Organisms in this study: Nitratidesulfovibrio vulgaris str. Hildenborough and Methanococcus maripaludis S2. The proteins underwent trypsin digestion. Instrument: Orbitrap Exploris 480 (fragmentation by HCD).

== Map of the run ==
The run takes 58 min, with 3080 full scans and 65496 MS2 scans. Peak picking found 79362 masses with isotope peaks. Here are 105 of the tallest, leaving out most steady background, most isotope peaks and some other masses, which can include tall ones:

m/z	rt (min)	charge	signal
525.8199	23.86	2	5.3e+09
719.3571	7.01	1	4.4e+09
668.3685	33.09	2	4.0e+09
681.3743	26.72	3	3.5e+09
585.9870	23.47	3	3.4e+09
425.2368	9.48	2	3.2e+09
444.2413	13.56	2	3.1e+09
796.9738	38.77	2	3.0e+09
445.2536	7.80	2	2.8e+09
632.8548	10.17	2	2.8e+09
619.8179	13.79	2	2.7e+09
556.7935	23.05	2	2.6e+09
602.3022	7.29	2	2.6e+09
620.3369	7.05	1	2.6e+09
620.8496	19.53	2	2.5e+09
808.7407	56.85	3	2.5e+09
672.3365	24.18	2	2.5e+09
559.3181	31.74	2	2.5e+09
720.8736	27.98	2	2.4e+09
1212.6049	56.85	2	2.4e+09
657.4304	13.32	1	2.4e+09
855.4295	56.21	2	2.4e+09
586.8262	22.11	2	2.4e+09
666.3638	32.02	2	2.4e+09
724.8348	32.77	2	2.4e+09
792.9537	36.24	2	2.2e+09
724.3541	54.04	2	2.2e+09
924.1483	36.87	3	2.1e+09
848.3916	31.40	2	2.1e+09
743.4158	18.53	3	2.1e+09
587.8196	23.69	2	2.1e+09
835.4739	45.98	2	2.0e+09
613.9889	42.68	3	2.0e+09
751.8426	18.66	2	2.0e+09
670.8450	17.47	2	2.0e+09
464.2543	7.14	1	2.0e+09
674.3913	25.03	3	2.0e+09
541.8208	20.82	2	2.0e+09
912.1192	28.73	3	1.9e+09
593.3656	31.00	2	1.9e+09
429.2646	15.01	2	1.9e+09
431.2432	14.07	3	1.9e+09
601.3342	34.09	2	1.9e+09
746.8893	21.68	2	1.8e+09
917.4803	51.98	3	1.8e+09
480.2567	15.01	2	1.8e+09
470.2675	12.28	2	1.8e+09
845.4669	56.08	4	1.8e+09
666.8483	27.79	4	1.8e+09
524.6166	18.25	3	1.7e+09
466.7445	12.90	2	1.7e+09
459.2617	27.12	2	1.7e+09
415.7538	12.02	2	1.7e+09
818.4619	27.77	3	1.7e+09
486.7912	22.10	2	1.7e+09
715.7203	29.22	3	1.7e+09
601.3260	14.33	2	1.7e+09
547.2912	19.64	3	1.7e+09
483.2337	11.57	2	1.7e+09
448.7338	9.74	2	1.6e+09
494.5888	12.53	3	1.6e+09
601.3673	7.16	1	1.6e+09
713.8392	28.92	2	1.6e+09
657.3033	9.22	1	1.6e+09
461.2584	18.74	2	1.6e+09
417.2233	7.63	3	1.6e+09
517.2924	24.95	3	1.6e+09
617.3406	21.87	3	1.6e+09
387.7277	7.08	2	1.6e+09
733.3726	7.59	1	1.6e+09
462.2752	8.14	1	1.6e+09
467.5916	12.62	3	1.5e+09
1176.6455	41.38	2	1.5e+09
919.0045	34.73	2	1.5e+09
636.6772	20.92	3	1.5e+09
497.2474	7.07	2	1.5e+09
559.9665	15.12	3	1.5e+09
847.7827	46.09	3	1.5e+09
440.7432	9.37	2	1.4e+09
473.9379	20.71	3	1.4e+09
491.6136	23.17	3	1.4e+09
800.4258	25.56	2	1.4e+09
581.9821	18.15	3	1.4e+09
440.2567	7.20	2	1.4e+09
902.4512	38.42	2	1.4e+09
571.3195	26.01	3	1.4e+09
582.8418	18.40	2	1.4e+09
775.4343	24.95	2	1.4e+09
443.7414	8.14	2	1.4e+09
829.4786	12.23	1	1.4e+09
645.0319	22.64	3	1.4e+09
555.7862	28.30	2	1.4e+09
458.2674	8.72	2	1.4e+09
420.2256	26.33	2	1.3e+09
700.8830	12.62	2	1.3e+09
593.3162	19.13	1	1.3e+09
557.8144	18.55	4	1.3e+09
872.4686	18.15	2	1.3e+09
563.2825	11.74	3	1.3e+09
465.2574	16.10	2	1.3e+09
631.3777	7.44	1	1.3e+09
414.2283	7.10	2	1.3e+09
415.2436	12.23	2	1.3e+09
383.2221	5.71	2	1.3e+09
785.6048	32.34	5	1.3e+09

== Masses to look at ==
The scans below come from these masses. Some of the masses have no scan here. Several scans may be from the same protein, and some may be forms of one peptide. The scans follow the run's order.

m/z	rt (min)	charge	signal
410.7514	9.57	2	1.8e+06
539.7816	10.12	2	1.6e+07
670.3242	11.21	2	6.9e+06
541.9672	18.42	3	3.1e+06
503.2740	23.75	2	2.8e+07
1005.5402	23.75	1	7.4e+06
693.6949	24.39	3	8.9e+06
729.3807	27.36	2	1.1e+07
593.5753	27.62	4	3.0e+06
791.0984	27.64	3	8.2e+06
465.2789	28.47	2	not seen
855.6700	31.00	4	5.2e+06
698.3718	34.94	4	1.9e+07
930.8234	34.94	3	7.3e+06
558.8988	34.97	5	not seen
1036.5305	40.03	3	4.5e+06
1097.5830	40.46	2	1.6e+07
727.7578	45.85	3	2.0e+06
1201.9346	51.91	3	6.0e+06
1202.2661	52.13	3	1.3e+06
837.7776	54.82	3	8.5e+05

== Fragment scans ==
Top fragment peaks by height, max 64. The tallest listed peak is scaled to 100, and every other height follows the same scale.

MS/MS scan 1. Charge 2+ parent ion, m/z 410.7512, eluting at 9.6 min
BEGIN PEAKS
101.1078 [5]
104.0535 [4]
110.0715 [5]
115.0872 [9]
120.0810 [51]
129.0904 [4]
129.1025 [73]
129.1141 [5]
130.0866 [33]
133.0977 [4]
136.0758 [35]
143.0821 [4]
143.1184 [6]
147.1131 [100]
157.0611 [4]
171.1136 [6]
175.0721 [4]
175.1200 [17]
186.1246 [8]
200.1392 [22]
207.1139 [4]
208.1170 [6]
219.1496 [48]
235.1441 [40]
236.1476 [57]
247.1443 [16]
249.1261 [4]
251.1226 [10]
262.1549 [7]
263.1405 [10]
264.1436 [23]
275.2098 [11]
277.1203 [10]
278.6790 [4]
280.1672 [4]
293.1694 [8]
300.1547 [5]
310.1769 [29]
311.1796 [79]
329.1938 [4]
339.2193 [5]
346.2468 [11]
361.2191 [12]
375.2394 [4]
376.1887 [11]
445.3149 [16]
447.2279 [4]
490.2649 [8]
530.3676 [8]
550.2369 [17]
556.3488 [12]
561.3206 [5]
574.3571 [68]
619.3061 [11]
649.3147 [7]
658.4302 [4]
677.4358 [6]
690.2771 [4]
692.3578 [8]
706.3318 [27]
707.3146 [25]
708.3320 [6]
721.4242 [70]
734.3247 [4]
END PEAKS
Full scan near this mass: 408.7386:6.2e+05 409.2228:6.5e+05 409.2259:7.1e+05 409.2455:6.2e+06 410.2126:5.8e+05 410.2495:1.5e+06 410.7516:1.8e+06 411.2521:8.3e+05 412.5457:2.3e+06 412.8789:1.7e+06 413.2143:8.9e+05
What it could be:
#1 VFEVAKK 0.99
Fragment ions: 101.1078 immonium K, 120.0810 immonium F, 129.1025 y1-H2O, 130.0866 y1-NH3, 143.1184 VA-CO internal, 147.1131 y1, 171.1136 VA internal, 200.1392 AK internal, 219.1496 a2, 247.1443 b2, 249.1261 FE-CO internal, 275.2098 y2, 277.1203 FE internal, 278.6790 y5-H2O++, 300.1547 EVA internal, 346.2468 y3, 361.2191 y6++, 376.1887 b3, 445.3149 y4, 447.2279 FEVA internal, 556.3488 y5-H2O, 574.3571 y5, 721.4242 y6

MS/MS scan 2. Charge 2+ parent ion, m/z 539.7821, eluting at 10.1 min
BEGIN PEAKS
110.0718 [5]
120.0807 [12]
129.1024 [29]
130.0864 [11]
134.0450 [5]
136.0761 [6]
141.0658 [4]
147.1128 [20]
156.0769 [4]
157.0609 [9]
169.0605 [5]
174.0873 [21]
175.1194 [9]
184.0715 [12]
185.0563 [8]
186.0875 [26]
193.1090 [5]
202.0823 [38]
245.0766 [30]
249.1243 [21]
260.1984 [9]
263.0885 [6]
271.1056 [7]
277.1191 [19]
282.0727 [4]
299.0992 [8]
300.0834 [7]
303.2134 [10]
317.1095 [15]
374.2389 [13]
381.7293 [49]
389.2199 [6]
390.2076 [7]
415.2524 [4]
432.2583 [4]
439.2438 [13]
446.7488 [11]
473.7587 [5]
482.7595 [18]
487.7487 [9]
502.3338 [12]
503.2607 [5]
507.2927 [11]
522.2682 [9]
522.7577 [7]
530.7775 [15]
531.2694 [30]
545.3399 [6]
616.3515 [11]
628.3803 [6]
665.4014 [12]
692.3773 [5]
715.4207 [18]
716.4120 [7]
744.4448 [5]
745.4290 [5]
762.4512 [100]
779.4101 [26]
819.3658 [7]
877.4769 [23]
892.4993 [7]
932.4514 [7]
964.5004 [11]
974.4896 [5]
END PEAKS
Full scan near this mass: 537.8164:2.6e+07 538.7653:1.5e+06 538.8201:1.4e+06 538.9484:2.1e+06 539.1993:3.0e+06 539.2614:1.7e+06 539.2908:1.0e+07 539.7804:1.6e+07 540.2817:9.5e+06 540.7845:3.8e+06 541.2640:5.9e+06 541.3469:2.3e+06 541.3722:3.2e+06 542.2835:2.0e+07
What it could be:
#1 NSDPYKNLK 0.99
Fragment ions: 129.1024 y1-H2O, 130.0864 y1-NH3, 136.0761 immonium Y, 147.1128 y1, 174.0873 a2, 184.0715 b2-H2O, 185.0563 b2-NH3, 202.0823 b2, 260.1984 y2, 299.0992 b3-H2O, 300.0834 b3-NH3, 317.1095 b3, 374.2389 y3, 381.7293 y6++, 389.2199 PYK internal, 439.2438 y7++, 473.7587 y8-H2O++, 482.7595 y8++, 502.3338 y4, 503.2607 PYKN internal, 530.7775 precursor-H2O++, 531.2694 precursor-NH3++, 665.4014 y5, 745.4290 y6-NH3, 762.4512 y6, 819.3658 b7, 877.4769 y7, 932.4514 b8, 964.5004 y8

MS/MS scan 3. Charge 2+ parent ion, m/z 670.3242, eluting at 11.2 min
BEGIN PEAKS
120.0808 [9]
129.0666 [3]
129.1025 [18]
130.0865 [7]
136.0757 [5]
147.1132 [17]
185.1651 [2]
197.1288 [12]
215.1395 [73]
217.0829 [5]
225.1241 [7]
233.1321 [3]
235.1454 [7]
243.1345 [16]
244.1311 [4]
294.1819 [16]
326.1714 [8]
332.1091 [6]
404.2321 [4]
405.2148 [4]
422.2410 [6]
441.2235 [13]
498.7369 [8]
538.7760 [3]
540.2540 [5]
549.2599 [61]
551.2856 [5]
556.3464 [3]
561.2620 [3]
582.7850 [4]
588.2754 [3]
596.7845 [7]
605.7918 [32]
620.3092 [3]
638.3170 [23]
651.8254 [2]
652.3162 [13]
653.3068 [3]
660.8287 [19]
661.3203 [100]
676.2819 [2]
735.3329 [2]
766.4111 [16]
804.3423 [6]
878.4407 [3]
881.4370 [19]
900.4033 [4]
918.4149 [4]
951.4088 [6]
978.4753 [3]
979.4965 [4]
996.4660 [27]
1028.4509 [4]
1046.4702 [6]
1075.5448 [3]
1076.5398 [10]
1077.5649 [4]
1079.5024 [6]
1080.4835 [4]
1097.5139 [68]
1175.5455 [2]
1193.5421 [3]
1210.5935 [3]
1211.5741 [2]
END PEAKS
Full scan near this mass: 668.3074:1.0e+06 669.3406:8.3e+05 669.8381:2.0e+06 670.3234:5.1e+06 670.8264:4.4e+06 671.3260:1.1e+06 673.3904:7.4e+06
What it could be:
#1 EITDDKSEQFK 0.99
Fragment ions: 120.0808 immonium F, 129.1025 y1-H2O, 130.0865 y1-NH3, 147.1132 y1, 215.1395 a2, 217.0829 TD internal, 225.1241 b2-H2O, 243.1345 b2, 244.1311 DK internal, 294.1819 y2, 326.1714 b3-H2O, 332.1091 TDD internal, 404.2321 y3-H2O, 405.2148 y3-NH3, 422.2410 y3, 441.2235 y7++, 498.7369 y8++, 540.2540 y9-H2O++, 549.2599 y9++, 551.2856 y4, 620.3092 y5-H2O, 638.3170 y5, 661.3203 precursor-H2O++, 766.4111 y6, 881.4370 y7, 900.4033 b8-H2O, 918.4149 b8, 996.4660 y8, 1028.4509 b9-H2O, 1046.4702 b9, 1079.5024 y9-H2O, 1080.4835 y9-NH3, 1097.5139 y9, 1193.5421 b10, 1210.5935 y10

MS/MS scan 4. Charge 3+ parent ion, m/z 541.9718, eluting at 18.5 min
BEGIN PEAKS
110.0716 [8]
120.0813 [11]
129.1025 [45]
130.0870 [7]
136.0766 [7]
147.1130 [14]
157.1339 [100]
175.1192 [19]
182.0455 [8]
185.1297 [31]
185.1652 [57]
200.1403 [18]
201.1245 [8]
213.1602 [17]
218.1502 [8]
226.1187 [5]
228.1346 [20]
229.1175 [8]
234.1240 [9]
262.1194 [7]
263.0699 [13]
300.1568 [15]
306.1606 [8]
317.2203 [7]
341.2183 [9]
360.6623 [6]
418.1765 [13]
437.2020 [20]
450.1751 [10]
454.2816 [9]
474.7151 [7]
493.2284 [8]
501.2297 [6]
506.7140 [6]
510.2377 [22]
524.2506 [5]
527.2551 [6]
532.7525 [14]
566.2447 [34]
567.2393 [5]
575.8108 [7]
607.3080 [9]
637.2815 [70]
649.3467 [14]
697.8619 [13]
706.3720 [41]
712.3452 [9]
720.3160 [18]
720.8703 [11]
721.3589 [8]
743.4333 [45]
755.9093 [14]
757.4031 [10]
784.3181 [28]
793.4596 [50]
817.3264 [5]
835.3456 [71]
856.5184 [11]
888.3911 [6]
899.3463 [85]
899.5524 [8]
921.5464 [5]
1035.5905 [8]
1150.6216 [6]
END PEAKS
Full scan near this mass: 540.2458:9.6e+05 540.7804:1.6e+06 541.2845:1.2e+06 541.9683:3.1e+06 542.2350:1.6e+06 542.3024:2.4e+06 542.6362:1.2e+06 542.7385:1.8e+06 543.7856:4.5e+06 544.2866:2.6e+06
What it could be:
#1 LVNFDNKPIEHGLK 0.99
Fragment ions: 110.0716 immonium H, 120.0813 immonium F, 129.1025 y1-H2O, 130.0870 y1-NH3, 147.1130 y1, 185.1652 a2, 213.1602 b2, 317.2203 y3, 454.2816 y4, 575.8108 y10++, 649.3467 y11++, 697.8619 y12-NH3++, 706.3720 y12++, 755.9093 y13++, 793.4596 y7, 921.5464 y8, 1035.5905 y9, 1150.6216 y10
Probably mixed in: ALDM(ox)AEMMR [z=2] - 175.1192 y1, 185.1297 b2, 300.1568 b3, 306.1606 y2, 437.2020 y3, 566.2447 y4, 637.2815 y5, 784.3181 y6, 899.3463 y7

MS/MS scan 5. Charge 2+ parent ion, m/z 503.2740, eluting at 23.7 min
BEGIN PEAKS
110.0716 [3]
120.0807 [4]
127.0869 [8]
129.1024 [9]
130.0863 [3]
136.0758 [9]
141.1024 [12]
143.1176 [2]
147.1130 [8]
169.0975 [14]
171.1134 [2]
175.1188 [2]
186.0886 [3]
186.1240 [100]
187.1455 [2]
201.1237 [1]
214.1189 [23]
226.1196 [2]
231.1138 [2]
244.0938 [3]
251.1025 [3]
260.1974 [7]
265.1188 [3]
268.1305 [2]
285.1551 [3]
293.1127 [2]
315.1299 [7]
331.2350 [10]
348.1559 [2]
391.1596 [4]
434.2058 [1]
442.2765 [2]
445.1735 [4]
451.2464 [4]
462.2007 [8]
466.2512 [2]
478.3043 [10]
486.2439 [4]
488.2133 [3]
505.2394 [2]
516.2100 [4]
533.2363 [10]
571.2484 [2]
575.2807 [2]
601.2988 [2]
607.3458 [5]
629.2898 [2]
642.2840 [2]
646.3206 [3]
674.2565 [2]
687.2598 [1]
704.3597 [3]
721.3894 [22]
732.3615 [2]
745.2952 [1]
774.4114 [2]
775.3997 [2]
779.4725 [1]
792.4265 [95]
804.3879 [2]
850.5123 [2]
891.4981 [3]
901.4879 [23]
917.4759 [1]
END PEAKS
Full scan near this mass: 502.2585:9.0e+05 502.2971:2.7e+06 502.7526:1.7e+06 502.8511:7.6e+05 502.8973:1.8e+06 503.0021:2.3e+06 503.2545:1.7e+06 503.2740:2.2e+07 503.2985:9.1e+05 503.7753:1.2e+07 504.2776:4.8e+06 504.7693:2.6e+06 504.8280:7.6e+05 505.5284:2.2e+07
What it could be:
#1 NVANEFALK 0.99
Fragment ions: 120.0807 immonium F, 129.1024 y1-H2O, 130.0863 y1-NH3, 143.1176 VA-CO internal, 147.1130 y1, 171.1134 VA internal, 186.0886 AN internal, 186.1240 a2, 214.1189 b2, 244.0938 NE internal, 260.1974 y2, 268.1305 b3-NH3, 285.1551 b3, 315.1299 ANE internal, 331.2350 y3, 348.1559 EFA internal, 391.1596 NEF internal, 462.2007 ANEF internal, 478.3043 y4, 607.3458 y5, 704.3597 y6-NH3, 721.3894 y6, 774.4114 y7-H2O, 775.3997 y7-NH3, 792.4265 y7, 891.4981 y8

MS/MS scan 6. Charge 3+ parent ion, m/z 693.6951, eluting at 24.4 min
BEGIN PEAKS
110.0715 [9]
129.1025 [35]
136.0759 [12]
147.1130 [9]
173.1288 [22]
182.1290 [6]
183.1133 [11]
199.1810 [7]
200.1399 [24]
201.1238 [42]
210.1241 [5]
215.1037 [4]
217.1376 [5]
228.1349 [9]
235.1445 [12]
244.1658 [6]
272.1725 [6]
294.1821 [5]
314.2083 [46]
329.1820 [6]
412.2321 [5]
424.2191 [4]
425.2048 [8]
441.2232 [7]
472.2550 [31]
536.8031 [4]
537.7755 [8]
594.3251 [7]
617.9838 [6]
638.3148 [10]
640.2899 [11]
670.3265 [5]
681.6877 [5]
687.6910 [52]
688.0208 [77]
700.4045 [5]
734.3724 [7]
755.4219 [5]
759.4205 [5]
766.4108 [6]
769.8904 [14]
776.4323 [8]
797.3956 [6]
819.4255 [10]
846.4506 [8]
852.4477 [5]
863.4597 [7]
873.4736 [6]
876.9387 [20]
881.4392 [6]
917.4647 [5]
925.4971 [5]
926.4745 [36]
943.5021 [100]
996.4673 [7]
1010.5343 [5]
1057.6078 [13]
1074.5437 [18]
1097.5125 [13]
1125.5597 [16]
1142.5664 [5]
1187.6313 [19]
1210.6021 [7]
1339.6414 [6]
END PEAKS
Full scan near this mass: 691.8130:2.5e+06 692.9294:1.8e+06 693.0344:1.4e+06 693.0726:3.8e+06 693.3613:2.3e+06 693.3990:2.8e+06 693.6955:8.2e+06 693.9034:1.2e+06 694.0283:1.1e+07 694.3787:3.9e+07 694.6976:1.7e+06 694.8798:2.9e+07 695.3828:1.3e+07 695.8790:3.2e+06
Relative to scan 3, the neutral mass is about 739.43 Da heavier. Recurring here: that scan's y2, y5, y6, y7, y7++, y8, y9 and y10.
What it could be:
#1 QVVDVAKEITDDKSEQFK 0.99
Fragment ions: 129.1025 y1-H2O, 147.1130 y1, 200.1399 a2, 210.1241 b2-H2O, 215.1037 VD internal, 228.1349 b2, 294.1821 y2, 329.1820 AKE internal, 424.2191 b4-H2O, 425.2048 b4-NH3, 441.2232 y7++, 594.3251 b6-H2O, 617.9838 y16+++, 638.3148 y5, 670.3265 y11++, 687.6910 precursor-H2O+++, 688.0208 precursor-NH3+++, 734.3724 y12++, 766.4108 y6, 769.8904 y13++, 819.4255 y14++, 852.4477 b8-NH3, 876.9387 y15++, 881.4392 y7, 917.4647 y16-H2O++, 926.4745 y16++, 996.4673 y8, 1097.5125 y9, 1210.6021 y10, 1339.6414 y11
Probably mixed in: TVLMPSAYIQHK [z=2] - 201.1238 b2, 314.2083 b3, 412.2321 y3, 759.4205 y6, 846.4506 y7, 943.5021 y8, 1074.5437 y9, 1187.6313 y10

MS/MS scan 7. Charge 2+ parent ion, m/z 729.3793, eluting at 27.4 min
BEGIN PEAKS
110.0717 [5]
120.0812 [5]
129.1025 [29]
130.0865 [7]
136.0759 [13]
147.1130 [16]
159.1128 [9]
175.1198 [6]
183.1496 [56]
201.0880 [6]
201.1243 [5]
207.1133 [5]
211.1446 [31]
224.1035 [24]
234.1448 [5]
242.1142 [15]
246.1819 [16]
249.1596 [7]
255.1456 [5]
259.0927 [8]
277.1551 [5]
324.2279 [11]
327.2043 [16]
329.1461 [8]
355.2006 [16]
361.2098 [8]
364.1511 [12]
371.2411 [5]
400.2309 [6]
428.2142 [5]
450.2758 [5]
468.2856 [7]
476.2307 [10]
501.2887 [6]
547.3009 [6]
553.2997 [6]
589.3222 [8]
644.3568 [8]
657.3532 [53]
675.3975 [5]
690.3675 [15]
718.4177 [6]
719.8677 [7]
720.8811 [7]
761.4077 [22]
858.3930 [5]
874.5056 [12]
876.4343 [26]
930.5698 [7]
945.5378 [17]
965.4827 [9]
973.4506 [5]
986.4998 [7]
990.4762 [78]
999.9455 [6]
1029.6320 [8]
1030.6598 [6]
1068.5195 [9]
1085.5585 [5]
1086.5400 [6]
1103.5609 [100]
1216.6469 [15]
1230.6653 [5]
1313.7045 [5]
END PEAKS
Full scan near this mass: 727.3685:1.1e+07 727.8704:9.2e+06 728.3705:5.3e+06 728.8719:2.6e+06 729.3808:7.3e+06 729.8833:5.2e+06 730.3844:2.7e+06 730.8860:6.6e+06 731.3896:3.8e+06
What it could be:
#1 GSPILNDATLDDVK 0.99
Fragment ions: 129.1025 y1-H2O, 130.0865 y1-NH3, 147.1130 y1, 183.1496 PI-CO internal, 211.1446 PI internal, 224.1035 b3-H2O, 242.1142 b3, 246.1819 y2, 324.2279 PIL internal, 327.2043 a4, 355.2006 b4, 361.2098 y3, 450.2758 b5-H2O, 468.2856 b5, 553.2997 PILND internal, 589.3222 y5, 657.3532 y12++, 690.3675 y6, 761.4077 y7, 876.4343 y8, 973.4506 y9-NH3, 990.4762 y9, 1085.5585 y10-H2O, 1086.5400 y10-NH3, 1103.5609 y10, 1216.6469 y11, 1313.7045 y12

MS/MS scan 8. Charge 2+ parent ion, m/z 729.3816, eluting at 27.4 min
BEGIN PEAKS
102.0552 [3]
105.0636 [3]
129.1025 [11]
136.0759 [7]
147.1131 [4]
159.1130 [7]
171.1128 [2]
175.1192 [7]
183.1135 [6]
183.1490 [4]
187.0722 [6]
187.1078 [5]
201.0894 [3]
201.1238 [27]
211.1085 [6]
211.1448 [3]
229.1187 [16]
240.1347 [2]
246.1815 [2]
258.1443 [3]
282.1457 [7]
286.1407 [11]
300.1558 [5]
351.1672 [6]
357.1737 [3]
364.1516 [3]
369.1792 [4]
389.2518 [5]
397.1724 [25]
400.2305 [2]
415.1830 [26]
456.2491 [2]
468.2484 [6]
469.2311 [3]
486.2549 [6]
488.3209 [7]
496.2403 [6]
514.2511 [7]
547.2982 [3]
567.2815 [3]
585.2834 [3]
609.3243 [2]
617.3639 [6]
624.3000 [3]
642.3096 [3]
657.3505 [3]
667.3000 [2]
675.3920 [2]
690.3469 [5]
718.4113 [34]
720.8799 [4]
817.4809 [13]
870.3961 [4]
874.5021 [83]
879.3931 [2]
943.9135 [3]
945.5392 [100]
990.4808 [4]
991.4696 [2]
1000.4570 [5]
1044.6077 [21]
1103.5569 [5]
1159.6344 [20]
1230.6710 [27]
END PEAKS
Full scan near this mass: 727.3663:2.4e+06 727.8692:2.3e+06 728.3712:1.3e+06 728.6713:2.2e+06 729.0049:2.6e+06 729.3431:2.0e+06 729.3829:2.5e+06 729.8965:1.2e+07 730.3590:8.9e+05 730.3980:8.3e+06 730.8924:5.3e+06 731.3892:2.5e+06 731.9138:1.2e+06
The same precursor as scan 7 and at about the same time. Recurring here: scan 7's y1, y2, y9, y10 and y12++.
What it could be:
#1 GSPILNDATLDDVK 0.85
#2 other 0.15
Fragment ions: 129.1025 y1-H2O, 147.1131 y1, 246.1815 y2, 657.3505 y12++, 990.4808 y9, 1103.5569 y10

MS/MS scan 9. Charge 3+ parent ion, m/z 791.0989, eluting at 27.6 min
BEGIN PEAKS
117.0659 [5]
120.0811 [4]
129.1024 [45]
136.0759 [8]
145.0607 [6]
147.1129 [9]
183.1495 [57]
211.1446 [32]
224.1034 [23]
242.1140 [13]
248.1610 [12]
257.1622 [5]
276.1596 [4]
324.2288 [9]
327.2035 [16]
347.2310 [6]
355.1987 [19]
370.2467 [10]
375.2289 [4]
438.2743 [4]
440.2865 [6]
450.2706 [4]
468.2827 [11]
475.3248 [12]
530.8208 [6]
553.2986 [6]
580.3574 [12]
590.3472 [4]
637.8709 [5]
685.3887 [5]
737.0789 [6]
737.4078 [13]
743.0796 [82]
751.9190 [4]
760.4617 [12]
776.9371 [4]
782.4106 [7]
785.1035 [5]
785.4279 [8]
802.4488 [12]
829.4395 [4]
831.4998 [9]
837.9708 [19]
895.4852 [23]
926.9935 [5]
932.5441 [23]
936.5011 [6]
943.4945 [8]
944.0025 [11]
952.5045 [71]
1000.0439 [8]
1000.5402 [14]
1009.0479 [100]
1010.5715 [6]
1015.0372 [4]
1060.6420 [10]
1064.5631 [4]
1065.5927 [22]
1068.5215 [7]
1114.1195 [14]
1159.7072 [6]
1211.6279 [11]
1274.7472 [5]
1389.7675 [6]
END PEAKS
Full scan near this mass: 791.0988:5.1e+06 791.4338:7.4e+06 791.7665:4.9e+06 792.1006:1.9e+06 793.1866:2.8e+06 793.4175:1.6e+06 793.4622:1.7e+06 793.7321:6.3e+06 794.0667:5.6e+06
Compared with scan 8, the neutral mass is about 913.53 Da heavier. Shared peaks include scan 8's y1. Moved by the same mass, divided by the ion's charge: scan 8's y2 to 1159.7072 (y11 here), y12++ to 1114.1195 (y21++ here).
What it could be:
#1 GSPILNDATLDDVKTAGIDKVTK 0.99
Fragment ions: 117.0659 a2, 129.1024 y1-H2O, 145.0607 b2, 147.1129 y1, 183.1495 PI-CO internal, 211.1446 PI internal, 224.1034 b3-H2O, 242.1140 b3, 248.1610 y2, 324.2288 PIL internal, 327.2035 a4, 347.2310 y3, 355.1987 b4, 438.2743 PILN internal, 440.2865 a5, 450.2706 b5-H2O, 468.2827 b5, 475.3248 y4, 530.8208 y10++, 553.2986 PILND internal, 580.3574 y11++, 590.3472 y5, 637.8709 y12++, 743.0796 y21+++, 751.9190 y14++, 760.4617 y7, 785.1035 precursor-H2O+++, 785.4279 precursor-NH3+++, 802.4488 y15++, 831.4998 y8, 837.9708 y16++, 895.4852 y17++, 932.5441 y9, 943.4945 y18-H2O++, 944.0025 y18-NH3++, 952.5045 y18++, 1000.0439 y19-H2O++, 1000.5402 y19-NH3++, 1009.0479 y19++, 1060.6420 y10, 1065.5927 y20++, 1114.1195 y21++, 1159.7072 y11, 1274.7472 y12, 1389.7675 y13

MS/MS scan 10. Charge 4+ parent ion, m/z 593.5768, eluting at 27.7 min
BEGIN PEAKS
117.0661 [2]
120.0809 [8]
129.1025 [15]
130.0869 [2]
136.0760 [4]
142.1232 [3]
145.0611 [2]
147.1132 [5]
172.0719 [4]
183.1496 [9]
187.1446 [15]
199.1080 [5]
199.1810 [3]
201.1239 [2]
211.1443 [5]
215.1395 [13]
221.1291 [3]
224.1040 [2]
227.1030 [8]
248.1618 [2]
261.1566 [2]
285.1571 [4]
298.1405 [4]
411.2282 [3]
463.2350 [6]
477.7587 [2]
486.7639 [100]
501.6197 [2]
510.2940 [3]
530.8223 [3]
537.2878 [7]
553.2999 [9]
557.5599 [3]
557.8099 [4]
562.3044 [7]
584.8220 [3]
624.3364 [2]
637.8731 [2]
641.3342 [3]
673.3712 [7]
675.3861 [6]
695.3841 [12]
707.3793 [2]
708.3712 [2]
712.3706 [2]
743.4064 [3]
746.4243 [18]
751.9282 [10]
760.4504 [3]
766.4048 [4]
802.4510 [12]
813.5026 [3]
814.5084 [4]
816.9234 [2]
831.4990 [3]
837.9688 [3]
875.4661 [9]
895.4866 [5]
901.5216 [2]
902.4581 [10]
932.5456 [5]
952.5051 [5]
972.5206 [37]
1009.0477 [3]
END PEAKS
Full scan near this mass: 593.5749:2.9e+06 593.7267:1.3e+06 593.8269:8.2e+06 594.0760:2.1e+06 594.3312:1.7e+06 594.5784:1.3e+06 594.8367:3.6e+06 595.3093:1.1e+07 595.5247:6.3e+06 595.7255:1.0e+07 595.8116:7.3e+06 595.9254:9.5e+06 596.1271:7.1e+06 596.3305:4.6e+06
Same neutral mass as scan 9, at another charge and at about the same time. Recurring here: scan 9's y10++, y12++, y14++, y15++, y16++, y17++, y18++ and y19++.
What it could be:
#1 GSPILNDATLDDVKTAGIDKVTK 0.99
Fragment ions: 117.0661 a2, 129.1025 y1-H2O, 130.0869 y1-NH3, 145.0611 b2, 147.1132 y1, 224.1040 b3-H2O, 248.1618 y2, 501.6197 y14+++, 530.8223 y10++, 557.5599 y21++++, 557.8099 y21++++ 13C, 637.8731 y12++, 695.3841 y13++, 743.4064 y14-NH3++, 751.9282 y14++, 760.4504 y7, 802.4510 y15++, 831.4990 y8, 837.9688 y16++, 895.4866 y17++, 932.5456 y9, 952.5051 y18++, 1009.0477 y19++
Probably mixed in: ITPEALVMANK [z=2] - 215.1395 b2, 261.1566 y2, 463.2350 y4, 562.3044 y5, 675.3861 y6, 746.4243 y7, 875.4661 y8, 972.5206 y9

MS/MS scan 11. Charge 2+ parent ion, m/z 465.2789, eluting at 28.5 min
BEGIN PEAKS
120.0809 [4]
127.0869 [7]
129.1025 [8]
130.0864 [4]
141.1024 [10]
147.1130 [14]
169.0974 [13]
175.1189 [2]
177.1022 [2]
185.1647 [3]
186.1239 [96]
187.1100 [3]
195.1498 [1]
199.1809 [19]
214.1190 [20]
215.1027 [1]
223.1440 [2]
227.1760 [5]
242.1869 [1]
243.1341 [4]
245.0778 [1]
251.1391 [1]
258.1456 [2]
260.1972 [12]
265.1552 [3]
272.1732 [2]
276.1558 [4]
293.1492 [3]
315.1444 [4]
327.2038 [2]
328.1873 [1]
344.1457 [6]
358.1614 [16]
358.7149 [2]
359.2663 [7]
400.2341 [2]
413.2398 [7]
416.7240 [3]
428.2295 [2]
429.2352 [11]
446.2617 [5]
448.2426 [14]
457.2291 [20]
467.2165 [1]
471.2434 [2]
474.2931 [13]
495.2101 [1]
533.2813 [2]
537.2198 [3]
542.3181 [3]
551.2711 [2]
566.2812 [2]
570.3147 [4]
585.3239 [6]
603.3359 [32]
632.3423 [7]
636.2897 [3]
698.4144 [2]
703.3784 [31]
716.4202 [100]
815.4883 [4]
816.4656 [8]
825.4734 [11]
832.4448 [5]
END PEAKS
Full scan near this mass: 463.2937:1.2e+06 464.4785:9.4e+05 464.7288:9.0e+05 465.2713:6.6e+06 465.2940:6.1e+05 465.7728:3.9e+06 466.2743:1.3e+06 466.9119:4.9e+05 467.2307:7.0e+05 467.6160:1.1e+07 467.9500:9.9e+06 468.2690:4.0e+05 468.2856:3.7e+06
What it could be:
#1 IIAWGIEK 0.90
#2 IIAWGLEK 0.05
Fragment ions under the best match: 129.1025 y1-H2O, 130.0864 y1-NH3, 147.1130 y1, 199.1809 a2, 227.1760 b2, 258.1456 y2-H2O, 276.1558 y2, 429.2352 y4-NH3, 446.2617 y4, 632.3423 y5, 703.3784 y6, 816.4656 y7
Probably mixed in: NVLEDVIK [z=2] - 214.1190 b2, 260.1972 y2, 327.2038 b3, 359.2663 y3, 474.2931 y4, 603.3359 y5, 716.4202 y6, 815.4883 y7

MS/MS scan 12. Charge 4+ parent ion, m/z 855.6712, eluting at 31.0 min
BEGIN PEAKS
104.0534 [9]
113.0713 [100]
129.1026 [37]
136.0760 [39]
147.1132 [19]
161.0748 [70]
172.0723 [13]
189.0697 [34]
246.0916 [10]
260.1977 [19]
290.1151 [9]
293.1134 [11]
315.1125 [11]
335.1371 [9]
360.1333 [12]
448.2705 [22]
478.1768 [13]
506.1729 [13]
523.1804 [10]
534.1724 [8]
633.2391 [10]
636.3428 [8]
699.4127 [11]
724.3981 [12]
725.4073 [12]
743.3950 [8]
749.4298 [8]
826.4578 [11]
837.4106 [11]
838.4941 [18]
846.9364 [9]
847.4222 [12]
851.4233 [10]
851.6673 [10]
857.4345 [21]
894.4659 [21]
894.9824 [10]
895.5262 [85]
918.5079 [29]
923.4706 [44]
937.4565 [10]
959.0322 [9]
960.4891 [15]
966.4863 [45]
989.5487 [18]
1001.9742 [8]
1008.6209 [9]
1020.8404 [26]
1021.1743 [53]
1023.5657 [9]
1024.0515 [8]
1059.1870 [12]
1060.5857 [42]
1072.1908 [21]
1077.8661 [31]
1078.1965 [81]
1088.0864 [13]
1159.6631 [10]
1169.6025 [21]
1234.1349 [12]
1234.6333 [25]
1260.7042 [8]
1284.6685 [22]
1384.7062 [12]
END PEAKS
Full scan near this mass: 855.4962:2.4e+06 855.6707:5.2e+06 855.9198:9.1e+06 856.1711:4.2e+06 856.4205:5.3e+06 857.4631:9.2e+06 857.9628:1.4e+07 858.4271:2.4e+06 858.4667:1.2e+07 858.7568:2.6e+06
What it could be:
#1 GMGNYESLTEYEEKHGQNSEKIPVYYILK 0.99
Fragment ions: 104.0534 immonium M, 129.1026 y1-H2O, 136.0760 immonium Y, 147.1132 y1, 161.0748 a2, 172.0723 GN internal, 189.0697 b2, 246.0916 b3, 260.1977 y2, 293.1134 YE internal, 335.1371 GNY internal, 360.1333 b4, 448.2705 y7++, 506.1729 b5-NH3, 636.3428 PVYYI internal, 699.4127 y5, 725.4073 y12-NH3++, 749.4298 PVYYIL internal, 826.4578 y14++, 851.4233 precursor-NH3++++, 851.6673 precursor-NH3++++ 13C, 894.4659 y22+++, 894.9824 y15++, 895.5262 y7, 923.4706 y23+++, 959.0322 y16++, 966.4863 y24+++, 1008.6209 y8, 1020.8404 y25+++, 1021.1743 y25+++ 13C, 1023.5657 y17++, 1077.8661 y27+++, 1078.1965 y27+++ 13C, 1088.0864 y18++, 1169.6025 y19++, 1234.1349 y20++, 1234.6333 y20++ 13C, 1284.6685 y21++, 1384.7062 y23++

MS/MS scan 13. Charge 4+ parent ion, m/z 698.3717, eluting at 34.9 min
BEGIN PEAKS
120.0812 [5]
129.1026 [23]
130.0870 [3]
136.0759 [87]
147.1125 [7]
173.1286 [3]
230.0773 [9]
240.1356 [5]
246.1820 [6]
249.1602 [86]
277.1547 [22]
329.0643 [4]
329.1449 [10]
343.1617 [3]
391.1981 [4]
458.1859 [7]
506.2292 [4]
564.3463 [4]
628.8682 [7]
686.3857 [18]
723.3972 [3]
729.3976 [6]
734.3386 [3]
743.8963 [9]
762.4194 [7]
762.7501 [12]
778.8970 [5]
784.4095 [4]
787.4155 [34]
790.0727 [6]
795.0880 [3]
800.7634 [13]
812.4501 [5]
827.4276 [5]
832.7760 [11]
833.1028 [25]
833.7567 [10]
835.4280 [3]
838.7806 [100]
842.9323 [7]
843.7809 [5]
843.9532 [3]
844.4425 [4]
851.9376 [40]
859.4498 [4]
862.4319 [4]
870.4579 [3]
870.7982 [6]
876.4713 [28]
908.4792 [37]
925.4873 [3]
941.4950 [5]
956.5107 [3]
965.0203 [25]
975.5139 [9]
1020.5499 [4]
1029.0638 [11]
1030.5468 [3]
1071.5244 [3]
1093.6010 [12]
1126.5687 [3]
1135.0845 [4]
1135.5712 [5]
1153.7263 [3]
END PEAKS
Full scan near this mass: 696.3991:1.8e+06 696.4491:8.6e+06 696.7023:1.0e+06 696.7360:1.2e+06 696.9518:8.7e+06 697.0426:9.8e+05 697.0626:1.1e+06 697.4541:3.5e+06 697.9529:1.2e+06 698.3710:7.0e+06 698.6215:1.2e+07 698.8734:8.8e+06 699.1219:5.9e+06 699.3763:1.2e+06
What it could be:
#1 YLNDVEKLLESDDELERLQNKVK 0.99
Fragment ions: 129.1026 y1-H2O, 130.0870 y1-NH3, 136.0759 immonium Y, 147.1125 y1, 230.0773 ND internal, 246.1820 y2, 249.1602 a2, 277.1547 b2, 329.1449 NDV internal, 343.1617 LND internal, 391.1981 b3, 506.2292 b4, 564.3463 y9++, 628.8682 y10++, 686.3857 y11++, 729.3976 y18+++, 734.3386 b6, 743.8963 y12++, 762.4194 y19+++, 762.7501 y19+++ 13C, 778.8970 y13-NH3++, 787.4155 y13++, 800.7634 y20+++, 838.7806 y21+++, 842.9323 y14-H2O++, 851.9376 y14++, 862.4319 b7, 876.4713 y22+++, 908.4792 y15++, 956.5107 y16-NH3++, 965.0203 y16++, 975.5139 b8, 1020.5499 y17-NH3++, 1029.0638 y17++, 1093.6010 y18++

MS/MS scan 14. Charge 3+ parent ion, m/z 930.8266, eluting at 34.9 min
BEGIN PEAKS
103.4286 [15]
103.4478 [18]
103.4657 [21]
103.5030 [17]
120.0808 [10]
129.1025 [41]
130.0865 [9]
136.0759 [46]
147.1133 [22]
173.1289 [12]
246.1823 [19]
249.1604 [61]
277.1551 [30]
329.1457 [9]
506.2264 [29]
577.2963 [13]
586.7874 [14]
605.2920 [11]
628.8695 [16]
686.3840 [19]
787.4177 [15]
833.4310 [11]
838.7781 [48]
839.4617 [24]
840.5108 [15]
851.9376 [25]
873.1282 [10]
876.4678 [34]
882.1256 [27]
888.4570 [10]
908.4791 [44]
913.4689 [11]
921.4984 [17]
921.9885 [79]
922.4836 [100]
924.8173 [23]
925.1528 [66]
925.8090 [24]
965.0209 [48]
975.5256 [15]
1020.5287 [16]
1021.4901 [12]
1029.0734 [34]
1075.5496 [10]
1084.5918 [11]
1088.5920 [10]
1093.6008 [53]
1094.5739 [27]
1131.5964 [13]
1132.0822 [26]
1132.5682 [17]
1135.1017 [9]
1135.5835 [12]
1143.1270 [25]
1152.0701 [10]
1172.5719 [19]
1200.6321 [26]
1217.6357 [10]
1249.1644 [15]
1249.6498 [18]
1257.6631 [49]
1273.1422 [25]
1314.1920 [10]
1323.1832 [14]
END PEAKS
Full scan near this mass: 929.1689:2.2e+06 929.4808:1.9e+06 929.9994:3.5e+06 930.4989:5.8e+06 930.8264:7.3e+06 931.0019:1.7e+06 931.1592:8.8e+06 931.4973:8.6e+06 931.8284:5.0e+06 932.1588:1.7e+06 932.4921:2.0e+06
Same neutral mass as scan 13, in a different charge state and at about the same time. Recurring here: that scan's y13++, y14++, y15++, y16++, y17++, y18++, y21+++ and y22+++.
What it could be:
#1 YLNDVEKLLESDDELERLQNKVK 0.99
Fragment ions: 129.1025 y1-H2O, 130.0865 y1-NH3, 136.0759 immonium Y, 147.1133 y1, 246.1823 y2, 249.1604 a2, 277.1551 b2, 329.1457 NDV internal, 506.2264 b4, 577.2963 a5, 605.2920 b5, 628.8695 y10++, 686.3840 y11++, 787.4177 y13++, 838.7781 y21+++, 851.9376 y14++, 876.4678 y22+++, 908.4791 y15++, 924.8173 precursor-H2O+++, 925.1528 precursor-NH3+++, 965.0209 y16++, 975.5256 b8, 1029.0734 y17++, 1084.5918 y18-H2O++, 1088.5920 b9, 1093.6008 y18++, 1143.1270 y19++, 1152.0701 b19++, 1200.6321 y20++, 1217.6357 b10, 1249.1644 y21-NH3++, 1257.6631 y21++, 1273.1422 b21++, 1314.1920 y22++

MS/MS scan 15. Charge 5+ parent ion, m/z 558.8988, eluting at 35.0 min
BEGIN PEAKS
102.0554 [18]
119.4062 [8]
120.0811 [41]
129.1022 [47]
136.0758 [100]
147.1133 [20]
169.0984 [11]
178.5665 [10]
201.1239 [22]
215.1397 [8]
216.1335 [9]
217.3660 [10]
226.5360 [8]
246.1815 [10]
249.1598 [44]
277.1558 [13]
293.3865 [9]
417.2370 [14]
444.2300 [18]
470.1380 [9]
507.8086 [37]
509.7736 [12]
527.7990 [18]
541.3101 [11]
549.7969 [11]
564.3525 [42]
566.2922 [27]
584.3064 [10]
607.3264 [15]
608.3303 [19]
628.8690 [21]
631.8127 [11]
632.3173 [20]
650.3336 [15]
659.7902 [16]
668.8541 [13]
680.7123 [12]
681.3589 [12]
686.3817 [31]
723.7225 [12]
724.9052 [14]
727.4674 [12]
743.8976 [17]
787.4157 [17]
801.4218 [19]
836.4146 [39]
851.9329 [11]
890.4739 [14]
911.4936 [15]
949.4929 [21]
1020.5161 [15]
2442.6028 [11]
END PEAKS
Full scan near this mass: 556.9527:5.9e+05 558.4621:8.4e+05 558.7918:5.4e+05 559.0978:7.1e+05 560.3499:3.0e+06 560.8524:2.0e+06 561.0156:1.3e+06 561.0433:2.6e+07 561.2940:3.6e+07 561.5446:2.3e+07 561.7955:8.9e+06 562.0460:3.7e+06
The same neutral mass as scan 13, at another charge and at about the same time. The peaks in common include scan 13's y1, y2, y9++, y10++, y11++, y12++, y13++ and y14++.
What it could be:
#1 YLNDVEKLLESDDELERLQNKVK 0.90
Fragment ions: 102.0554 immonium E, 129.1022 y1-H2O, 136.0758 immonium Y, 147.1133 y1, 246.1815 y2, 249.1598 a2, 277.1558 b2, 507.8086 y8++, 564.3525 y9++, 628.8690 y10++, 686.3817 y11++, 743.8976 y12++, 787.4157 y13++, 851.9329 y14++

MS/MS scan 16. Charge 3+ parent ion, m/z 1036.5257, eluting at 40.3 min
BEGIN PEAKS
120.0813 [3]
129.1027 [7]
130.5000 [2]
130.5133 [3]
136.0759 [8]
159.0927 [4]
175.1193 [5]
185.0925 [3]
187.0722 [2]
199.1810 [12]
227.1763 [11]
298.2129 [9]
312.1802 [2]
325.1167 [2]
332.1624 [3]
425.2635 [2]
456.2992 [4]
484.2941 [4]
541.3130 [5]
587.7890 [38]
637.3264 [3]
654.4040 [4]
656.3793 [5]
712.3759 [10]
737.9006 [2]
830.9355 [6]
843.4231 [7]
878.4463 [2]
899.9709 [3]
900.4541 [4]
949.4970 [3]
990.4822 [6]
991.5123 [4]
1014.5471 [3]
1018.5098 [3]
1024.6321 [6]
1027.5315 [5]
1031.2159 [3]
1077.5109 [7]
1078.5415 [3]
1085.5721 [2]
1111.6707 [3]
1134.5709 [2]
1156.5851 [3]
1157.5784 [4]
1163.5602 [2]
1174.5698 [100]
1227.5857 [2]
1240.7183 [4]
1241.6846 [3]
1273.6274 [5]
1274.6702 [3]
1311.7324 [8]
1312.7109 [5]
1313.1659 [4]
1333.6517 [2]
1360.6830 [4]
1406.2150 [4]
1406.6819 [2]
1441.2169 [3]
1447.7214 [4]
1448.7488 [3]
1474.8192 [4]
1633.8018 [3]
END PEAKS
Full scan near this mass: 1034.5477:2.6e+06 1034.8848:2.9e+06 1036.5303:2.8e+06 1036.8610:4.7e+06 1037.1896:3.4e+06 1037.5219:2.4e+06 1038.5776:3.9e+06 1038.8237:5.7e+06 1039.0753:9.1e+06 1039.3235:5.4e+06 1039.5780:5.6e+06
What it could be:
#1 IIAWGIEKISEAYGESSVPSFMGTEIHR 0.99
Fragment ions: 120.0813 immonium F, 136.0759 immonium Y, 159.0927 immonium W, 175.1193 y1, 185.0925 PS internal, 187.0722 GE internal, 199.1810 a2, 227.1763 b2, 298.2129 b3, 312.1802 y2, 332.1624 PSF internal, 425.2635 y3, 456.2992 a4, 484.2941 b4, 541.3130 b5, 587.7890 y10++, 637.3264 y11++, 654.4040 b6, 656.3793 b12++, 712.3759 y6, 737.9006 b13++, 830.9355 b15++, 843.4231 y7, 990.4822 y8, 1024.6321 b9, 1077.5109 y9, 1111.6707 b10, 1174.5698 y10, 1227.5857 y22++, 1240.7183 b11, 1273.6274 y11, 1311.7324 b12, 1333.6517 b25-NH3++, 1360.6830 y12, 1441.2169 y26++, 1447.7214 y13, 1474.8192 b13

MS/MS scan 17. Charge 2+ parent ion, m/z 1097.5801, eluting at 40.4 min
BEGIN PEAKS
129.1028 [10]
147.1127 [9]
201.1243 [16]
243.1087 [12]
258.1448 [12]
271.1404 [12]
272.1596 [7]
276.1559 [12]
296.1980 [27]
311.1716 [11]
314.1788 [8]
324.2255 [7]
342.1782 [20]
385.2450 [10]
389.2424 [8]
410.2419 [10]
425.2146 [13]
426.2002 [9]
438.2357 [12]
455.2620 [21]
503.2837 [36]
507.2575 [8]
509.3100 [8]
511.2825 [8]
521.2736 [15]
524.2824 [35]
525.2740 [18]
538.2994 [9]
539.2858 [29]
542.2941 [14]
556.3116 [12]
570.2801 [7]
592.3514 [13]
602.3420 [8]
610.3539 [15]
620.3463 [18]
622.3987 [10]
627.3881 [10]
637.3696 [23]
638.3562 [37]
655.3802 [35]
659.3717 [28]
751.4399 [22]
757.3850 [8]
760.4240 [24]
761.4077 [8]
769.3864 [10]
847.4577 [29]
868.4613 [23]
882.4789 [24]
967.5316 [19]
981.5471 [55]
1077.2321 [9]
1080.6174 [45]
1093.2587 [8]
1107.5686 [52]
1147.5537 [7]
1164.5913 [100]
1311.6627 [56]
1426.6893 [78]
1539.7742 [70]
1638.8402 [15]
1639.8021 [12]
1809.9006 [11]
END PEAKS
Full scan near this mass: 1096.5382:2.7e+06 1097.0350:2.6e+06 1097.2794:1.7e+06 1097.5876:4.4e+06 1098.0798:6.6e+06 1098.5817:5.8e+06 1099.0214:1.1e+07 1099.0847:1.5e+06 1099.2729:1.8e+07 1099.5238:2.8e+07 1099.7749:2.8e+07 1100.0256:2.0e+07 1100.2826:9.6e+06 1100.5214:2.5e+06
What it could be:
#1 LSIAGNVIDFGPYSTGVNIEK 0.99
Fragment ions: 129.1028 y1-H2O, 147.1127 y1, 201.1243 b2, 243.1087 AGN internal, 258.1448 y2-H2O, 271.1404 GNV internal, 272.1596 SIA internal, 276.1559 y2, 296.1980 b3-H2O, 342.1782 AGNV internal, 385.2450 b4, 389.2424 y3, 503.2837 y4, 538.2994 b6-H2O, 539.2858 b6-NH3, 556.3116 b6, 627.3881 a7, 637.3696 b7-H2O, 638.3562 b7-NH3, 655.3802 b7, 659.3717 y6, 751.4399 b8-NH3, 760.4240 y7, 847.4577 y8, 1107.5686 y10, 1147.5537 y11-NH3, 1164.5913 y11, 1311.6627 y12, 1426.6893 y13, 1539.7742 y14, 1638.8402 y15, 1809.9006 y17

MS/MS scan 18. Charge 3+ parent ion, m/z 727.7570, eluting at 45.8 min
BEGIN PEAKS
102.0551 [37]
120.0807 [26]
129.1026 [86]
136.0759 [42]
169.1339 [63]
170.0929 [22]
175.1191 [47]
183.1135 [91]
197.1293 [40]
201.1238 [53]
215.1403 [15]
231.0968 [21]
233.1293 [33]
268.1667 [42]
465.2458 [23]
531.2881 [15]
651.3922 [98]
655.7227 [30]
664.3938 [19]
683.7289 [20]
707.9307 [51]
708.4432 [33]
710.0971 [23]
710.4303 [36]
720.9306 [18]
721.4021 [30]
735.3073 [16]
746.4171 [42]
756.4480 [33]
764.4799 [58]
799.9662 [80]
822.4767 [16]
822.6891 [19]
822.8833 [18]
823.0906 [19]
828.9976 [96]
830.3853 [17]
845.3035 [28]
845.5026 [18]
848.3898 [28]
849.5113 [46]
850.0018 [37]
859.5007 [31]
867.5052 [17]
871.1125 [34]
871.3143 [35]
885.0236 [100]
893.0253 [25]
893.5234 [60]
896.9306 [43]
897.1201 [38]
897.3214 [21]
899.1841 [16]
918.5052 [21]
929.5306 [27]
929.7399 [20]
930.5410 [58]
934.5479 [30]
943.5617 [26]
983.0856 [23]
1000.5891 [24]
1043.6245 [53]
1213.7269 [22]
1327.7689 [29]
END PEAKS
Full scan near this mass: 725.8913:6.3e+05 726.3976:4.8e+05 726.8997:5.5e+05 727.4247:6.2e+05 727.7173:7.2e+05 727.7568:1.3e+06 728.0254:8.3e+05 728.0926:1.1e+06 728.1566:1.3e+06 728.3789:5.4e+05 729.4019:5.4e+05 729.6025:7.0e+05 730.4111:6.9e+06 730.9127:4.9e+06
What it could be:
#1 GGTPVAVSAINGIIALSKNERI as its M+1 isotope 0.99
Fragment ions: 102.0551 immonium E, 268.1667 PVA internal, 465.2458 b6-H2O, 531.2881 y4, 655.7227 y19+++, 664.3938 y12++, 720.9306 y13++, 746.4171 y6, 756.4480 y14++, 799.9662 y15++, 849.5113 y16++, 859.5007 y7, 885.0236 y17++, 930.5410 y8, 934.5479 y18++, 983.0856 y19++, 1043.6245 y9, 1213.7269 y11, 1327.7689 y12

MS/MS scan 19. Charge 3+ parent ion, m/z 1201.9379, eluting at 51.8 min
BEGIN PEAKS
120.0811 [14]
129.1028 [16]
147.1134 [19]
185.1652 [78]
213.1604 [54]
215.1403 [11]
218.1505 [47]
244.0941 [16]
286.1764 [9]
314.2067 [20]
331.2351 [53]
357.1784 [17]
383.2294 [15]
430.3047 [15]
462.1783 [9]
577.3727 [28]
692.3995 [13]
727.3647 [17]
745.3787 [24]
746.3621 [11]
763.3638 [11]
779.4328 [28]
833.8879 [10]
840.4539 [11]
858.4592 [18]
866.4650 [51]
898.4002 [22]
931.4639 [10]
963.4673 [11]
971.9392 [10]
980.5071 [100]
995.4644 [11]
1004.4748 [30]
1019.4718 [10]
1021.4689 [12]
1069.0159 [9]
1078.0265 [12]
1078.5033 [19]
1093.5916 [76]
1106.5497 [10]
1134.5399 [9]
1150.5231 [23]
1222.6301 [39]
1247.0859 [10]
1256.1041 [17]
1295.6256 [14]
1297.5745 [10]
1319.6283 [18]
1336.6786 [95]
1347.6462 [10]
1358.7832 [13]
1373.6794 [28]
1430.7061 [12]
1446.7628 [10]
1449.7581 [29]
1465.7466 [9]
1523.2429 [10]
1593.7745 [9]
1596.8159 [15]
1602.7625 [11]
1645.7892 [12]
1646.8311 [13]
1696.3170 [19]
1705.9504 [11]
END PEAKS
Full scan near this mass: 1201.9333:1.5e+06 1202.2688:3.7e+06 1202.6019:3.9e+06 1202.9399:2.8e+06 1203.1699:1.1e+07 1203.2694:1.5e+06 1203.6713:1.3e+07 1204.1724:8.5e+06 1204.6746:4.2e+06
What it could be:
#1 VITSGTDAIGVRFEESSEEFINELNSSDFVIAK 0.99
Fragment ions: 120.0811 immonium F, 129.1028 y1-H2O, 147.1134 y1, 185.1652 a2, 213.1604 b2, 215.1403 IT internal, 218.1505 y2, 244.0941 NE internal, 314.2067 b3, 331.2351 y3, 357.1784 INE internal, 383.2294 b4-H2O, 430.3047 y4, 577.3727 y5, 692.3995 y6, 727.3647 b8-H2O, 745.3787 b8, 779.4328 y7, 840.4539 b9-H2O, 858.4592 b9, 866.4650 y8, 980.5071 y9, 1004.4748 b19++, 1069.0159 b20-H2O++, 1078.0265 b20++, 1093.5916 y10, 1222.6301 y11, 1247.0859 b23-H2O++, 1256.1041 b23++, 1295.6256 y22++, 1336.6786 y12, 1373.6794 y24++, 1446.7628 b14, 1449.7581 y13, 1523.2429 y27++, 1593.7745 y29-NH3++, 1645.7892 y30++, 1696.3170 y31++

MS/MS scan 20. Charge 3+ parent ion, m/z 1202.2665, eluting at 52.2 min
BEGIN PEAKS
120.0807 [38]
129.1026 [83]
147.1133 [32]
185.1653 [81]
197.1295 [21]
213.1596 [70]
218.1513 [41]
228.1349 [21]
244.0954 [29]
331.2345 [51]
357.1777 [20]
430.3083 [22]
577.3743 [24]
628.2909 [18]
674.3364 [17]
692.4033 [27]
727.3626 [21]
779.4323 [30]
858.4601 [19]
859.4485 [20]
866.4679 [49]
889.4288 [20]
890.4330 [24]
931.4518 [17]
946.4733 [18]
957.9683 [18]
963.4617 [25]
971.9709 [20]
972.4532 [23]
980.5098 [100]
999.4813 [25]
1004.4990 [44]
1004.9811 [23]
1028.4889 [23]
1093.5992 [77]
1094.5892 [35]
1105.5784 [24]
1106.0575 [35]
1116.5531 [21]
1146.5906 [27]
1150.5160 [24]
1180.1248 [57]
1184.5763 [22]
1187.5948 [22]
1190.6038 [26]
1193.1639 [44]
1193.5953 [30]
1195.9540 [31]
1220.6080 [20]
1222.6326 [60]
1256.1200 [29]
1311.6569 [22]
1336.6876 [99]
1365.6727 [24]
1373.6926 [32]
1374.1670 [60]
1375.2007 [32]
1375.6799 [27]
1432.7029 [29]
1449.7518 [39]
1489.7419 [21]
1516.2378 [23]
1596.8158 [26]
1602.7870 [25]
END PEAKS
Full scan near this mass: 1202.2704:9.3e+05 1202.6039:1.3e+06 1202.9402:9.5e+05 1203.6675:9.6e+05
What it could be:
#1 VITSGTDAIGVRFEESSEEFINELNSSDFVIAK as its M+1 isotope 0.50
#2 VITSGTDAIGVR(cit)FEESSEEFINELNSSDFVIAK 0.35
#3 other 0.15
Fragment ions under the best match: 120.0807 immonium F, 129.1026 y1-H2O, 147.1133 y1, 185.1653 a2, 213.1596 b2, 218.1513 y2, 228.1349 IN internal, 244.0954 NE internal, 331.2345 y3, 357.1777 INE internal, 430.3083 y4, 577.3743 y5, 674.3364 b7, 692.4033 y6, 727.3626 b8-H2O, 779.4323 y7, 858.4601 b9, 866.4679 y8, 931.4518 b18-NH3++, 963.4617 y9-NH3, 980.5098 y9, 1093.5992 y10, 1222.6326 y11, 1256.1200 b23++, 1336.6876 y12, 1449.7518 y13, 1596.8158 y14

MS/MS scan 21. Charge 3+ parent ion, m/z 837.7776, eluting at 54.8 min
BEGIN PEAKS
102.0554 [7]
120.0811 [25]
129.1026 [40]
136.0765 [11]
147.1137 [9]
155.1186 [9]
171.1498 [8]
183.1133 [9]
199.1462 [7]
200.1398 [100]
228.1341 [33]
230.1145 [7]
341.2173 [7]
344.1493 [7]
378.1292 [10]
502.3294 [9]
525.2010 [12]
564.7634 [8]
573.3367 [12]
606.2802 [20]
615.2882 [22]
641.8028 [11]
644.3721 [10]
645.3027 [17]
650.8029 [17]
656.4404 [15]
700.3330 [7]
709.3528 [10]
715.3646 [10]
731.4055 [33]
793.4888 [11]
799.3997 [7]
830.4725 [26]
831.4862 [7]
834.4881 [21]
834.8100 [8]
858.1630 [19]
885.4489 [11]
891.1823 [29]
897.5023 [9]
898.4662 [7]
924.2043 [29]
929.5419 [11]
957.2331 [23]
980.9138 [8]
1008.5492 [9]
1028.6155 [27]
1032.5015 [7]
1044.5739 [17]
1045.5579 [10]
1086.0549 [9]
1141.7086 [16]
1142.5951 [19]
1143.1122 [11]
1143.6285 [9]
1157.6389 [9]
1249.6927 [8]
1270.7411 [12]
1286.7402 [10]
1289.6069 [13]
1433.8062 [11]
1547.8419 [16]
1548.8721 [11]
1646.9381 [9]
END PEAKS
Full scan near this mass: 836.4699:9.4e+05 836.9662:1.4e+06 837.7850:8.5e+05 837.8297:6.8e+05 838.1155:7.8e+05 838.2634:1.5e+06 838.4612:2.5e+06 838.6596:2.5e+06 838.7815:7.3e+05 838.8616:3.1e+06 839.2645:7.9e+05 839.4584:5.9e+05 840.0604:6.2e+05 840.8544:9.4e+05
What it could be:
#1 NILDDFFVNYELAENIVNLKK 0.99
Fragment ions: 102.0554 immonium E, 120.0811 immonium F, 129.1026 y1-H2O, 136.0765 immonium Y, 147.1137 y1, 200.1398 a2, 228.1341 b2, 341.2173 b3, 344.1493 LDD internal, 378.1292 DDF internal, 502.3294 y4, 525.2010 DDFF internal, 700.3330 b6-H2O, 897.5023 y15++, 1028.6155 y9, 1086.0549 y18++, 1141.7086 y10, 1142.5951 y19++, 1270.7411 y11, 1433.8062 y12, 1547.8419 y13, 1646.9381 y14

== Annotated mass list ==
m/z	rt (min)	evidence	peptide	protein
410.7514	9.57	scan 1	VFEVAKK	cbiC
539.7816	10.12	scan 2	NSDPYKNLK	Damage-control phosphatase ARMT1-like metal-binding domain-containing protein (Q6LXU4)
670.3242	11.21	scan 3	EITDDKSEQFK	Damage-control phosphatase ARMT1-like metal-binding domain-containing protein (Q6LXU4)
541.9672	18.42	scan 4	LVNFDNKPIEHGLK	cbiC
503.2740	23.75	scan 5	NVANEFALK	Damage-control phosphatase ARMT1-like metal-binding domain-containing protein (Q6LXU4)
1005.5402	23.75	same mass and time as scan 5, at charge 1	NVANEFALK	Damage-control phosphatase ARMT1-like metal-binding domain-containing protein (Q6LXU4)
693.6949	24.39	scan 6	QVVDVAKEITDDKSEQFK	Damage-control phosphatase ARMT1-like metal-binding domain-containing protein (Q6LXU4)
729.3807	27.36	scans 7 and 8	GSPILNDATLDDVK	Damage-control phosphatase ARMT1-like metal-binding domain-containing protein (Q6LXU4)
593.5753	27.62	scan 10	GSPILNDATLDDVKTAGIDKVTK	Damage-control phosphatase ARMT1-like metal-binding domain-containing protein (Q6LXU4)
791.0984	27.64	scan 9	GSPILNDATLDDVKTAGIDKVTK	Damage-control phosphatase ARMT1-like metal-binding domain-containing protein (Q6LXU4)
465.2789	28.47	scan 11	IIAWGIEK	Damage-control phosphatase ARMT1-like metal-binding domain-containing protein (Q6LXU4)
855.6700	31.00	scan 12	GMGNYESLTEYEEKHGQNSEKIPVYYILK	Damage-control phosphatase ARMT1-like metal-binding domain-containing protein (Q6LXU4)
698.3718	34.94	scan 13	YLNDVEKLLESDDELERLQNKVK	Damage-control phosphatase ARMT1-like metal-binding domain-containing protein (Q6LXU4)
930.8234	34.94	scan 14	YLNDVEKLLESDDELERLQNKVK	Damage-control phosphatase ARMT1-like metal-binding domain-containing protein (Q6LXU4)
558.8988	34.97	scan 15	YLNDVEKLLESDDELERLQNKVK	Damage-control phosphatase ARMT1-like metal-binding domain-containing protein (Q6LXU4)
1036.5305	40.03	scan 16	IIAWGIEKISEAYGESSVPSFMGTEIHR	Damage-control phosphatase ARMT1-like metal-binding domain-containing protein (Q6LXU4)
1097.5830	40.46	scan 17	LSIAGNVIDFGPYSTGVNIEK	Damage-control phosphatase ARMT1-like metal-binding domain-containing protein (Q6LXU4)
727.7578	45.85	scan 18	GGTPVAVSAINGIIALSKNERI as its M+1 isotope	cbiC
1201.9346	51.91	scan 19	VITSGTDAIGVRFEESSEEFINELNSSDFVIAK	Damage-control phosphatase ARMT1-like metal-binding domain-containing protein (Q6LXU4)
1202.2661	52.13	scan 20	VITSGTDAIGVRFEESSEEFINELNSSDFVIAK as its M+1 isotope (uncertain)	Damage-control phosphatase ARMT1-like metal-binding domain-containing protein (Q6LXU4)
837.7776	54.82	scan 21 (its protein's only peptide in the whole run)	NILDDFFVNYELAENIVNLKK	KEOPS complex subunit Pcc1 (Q6LZG6) (rests on one peptide)

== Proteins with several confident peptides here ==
- Scans 1, 4 and 18: 3 peptides of Precorrin-8X methylmutase CbiC/CobH (cbiC, Q6M0E1). These scans cover residues 57-70, 103-109 and 189-210 of its 210 residues.
- Scans 2, 3, 5, 6, 7, 8, 9, 10, 11, 12, 13, 14, 15, 16, 17, 19 and 20: 12 peptides of Damage-control phosphatase ARMT1-like metal-binding domain-containing protein (MMP1253, Q6LXU4). These scans cover residues 14-59, 67-128 and 188-272 of its 299 residues.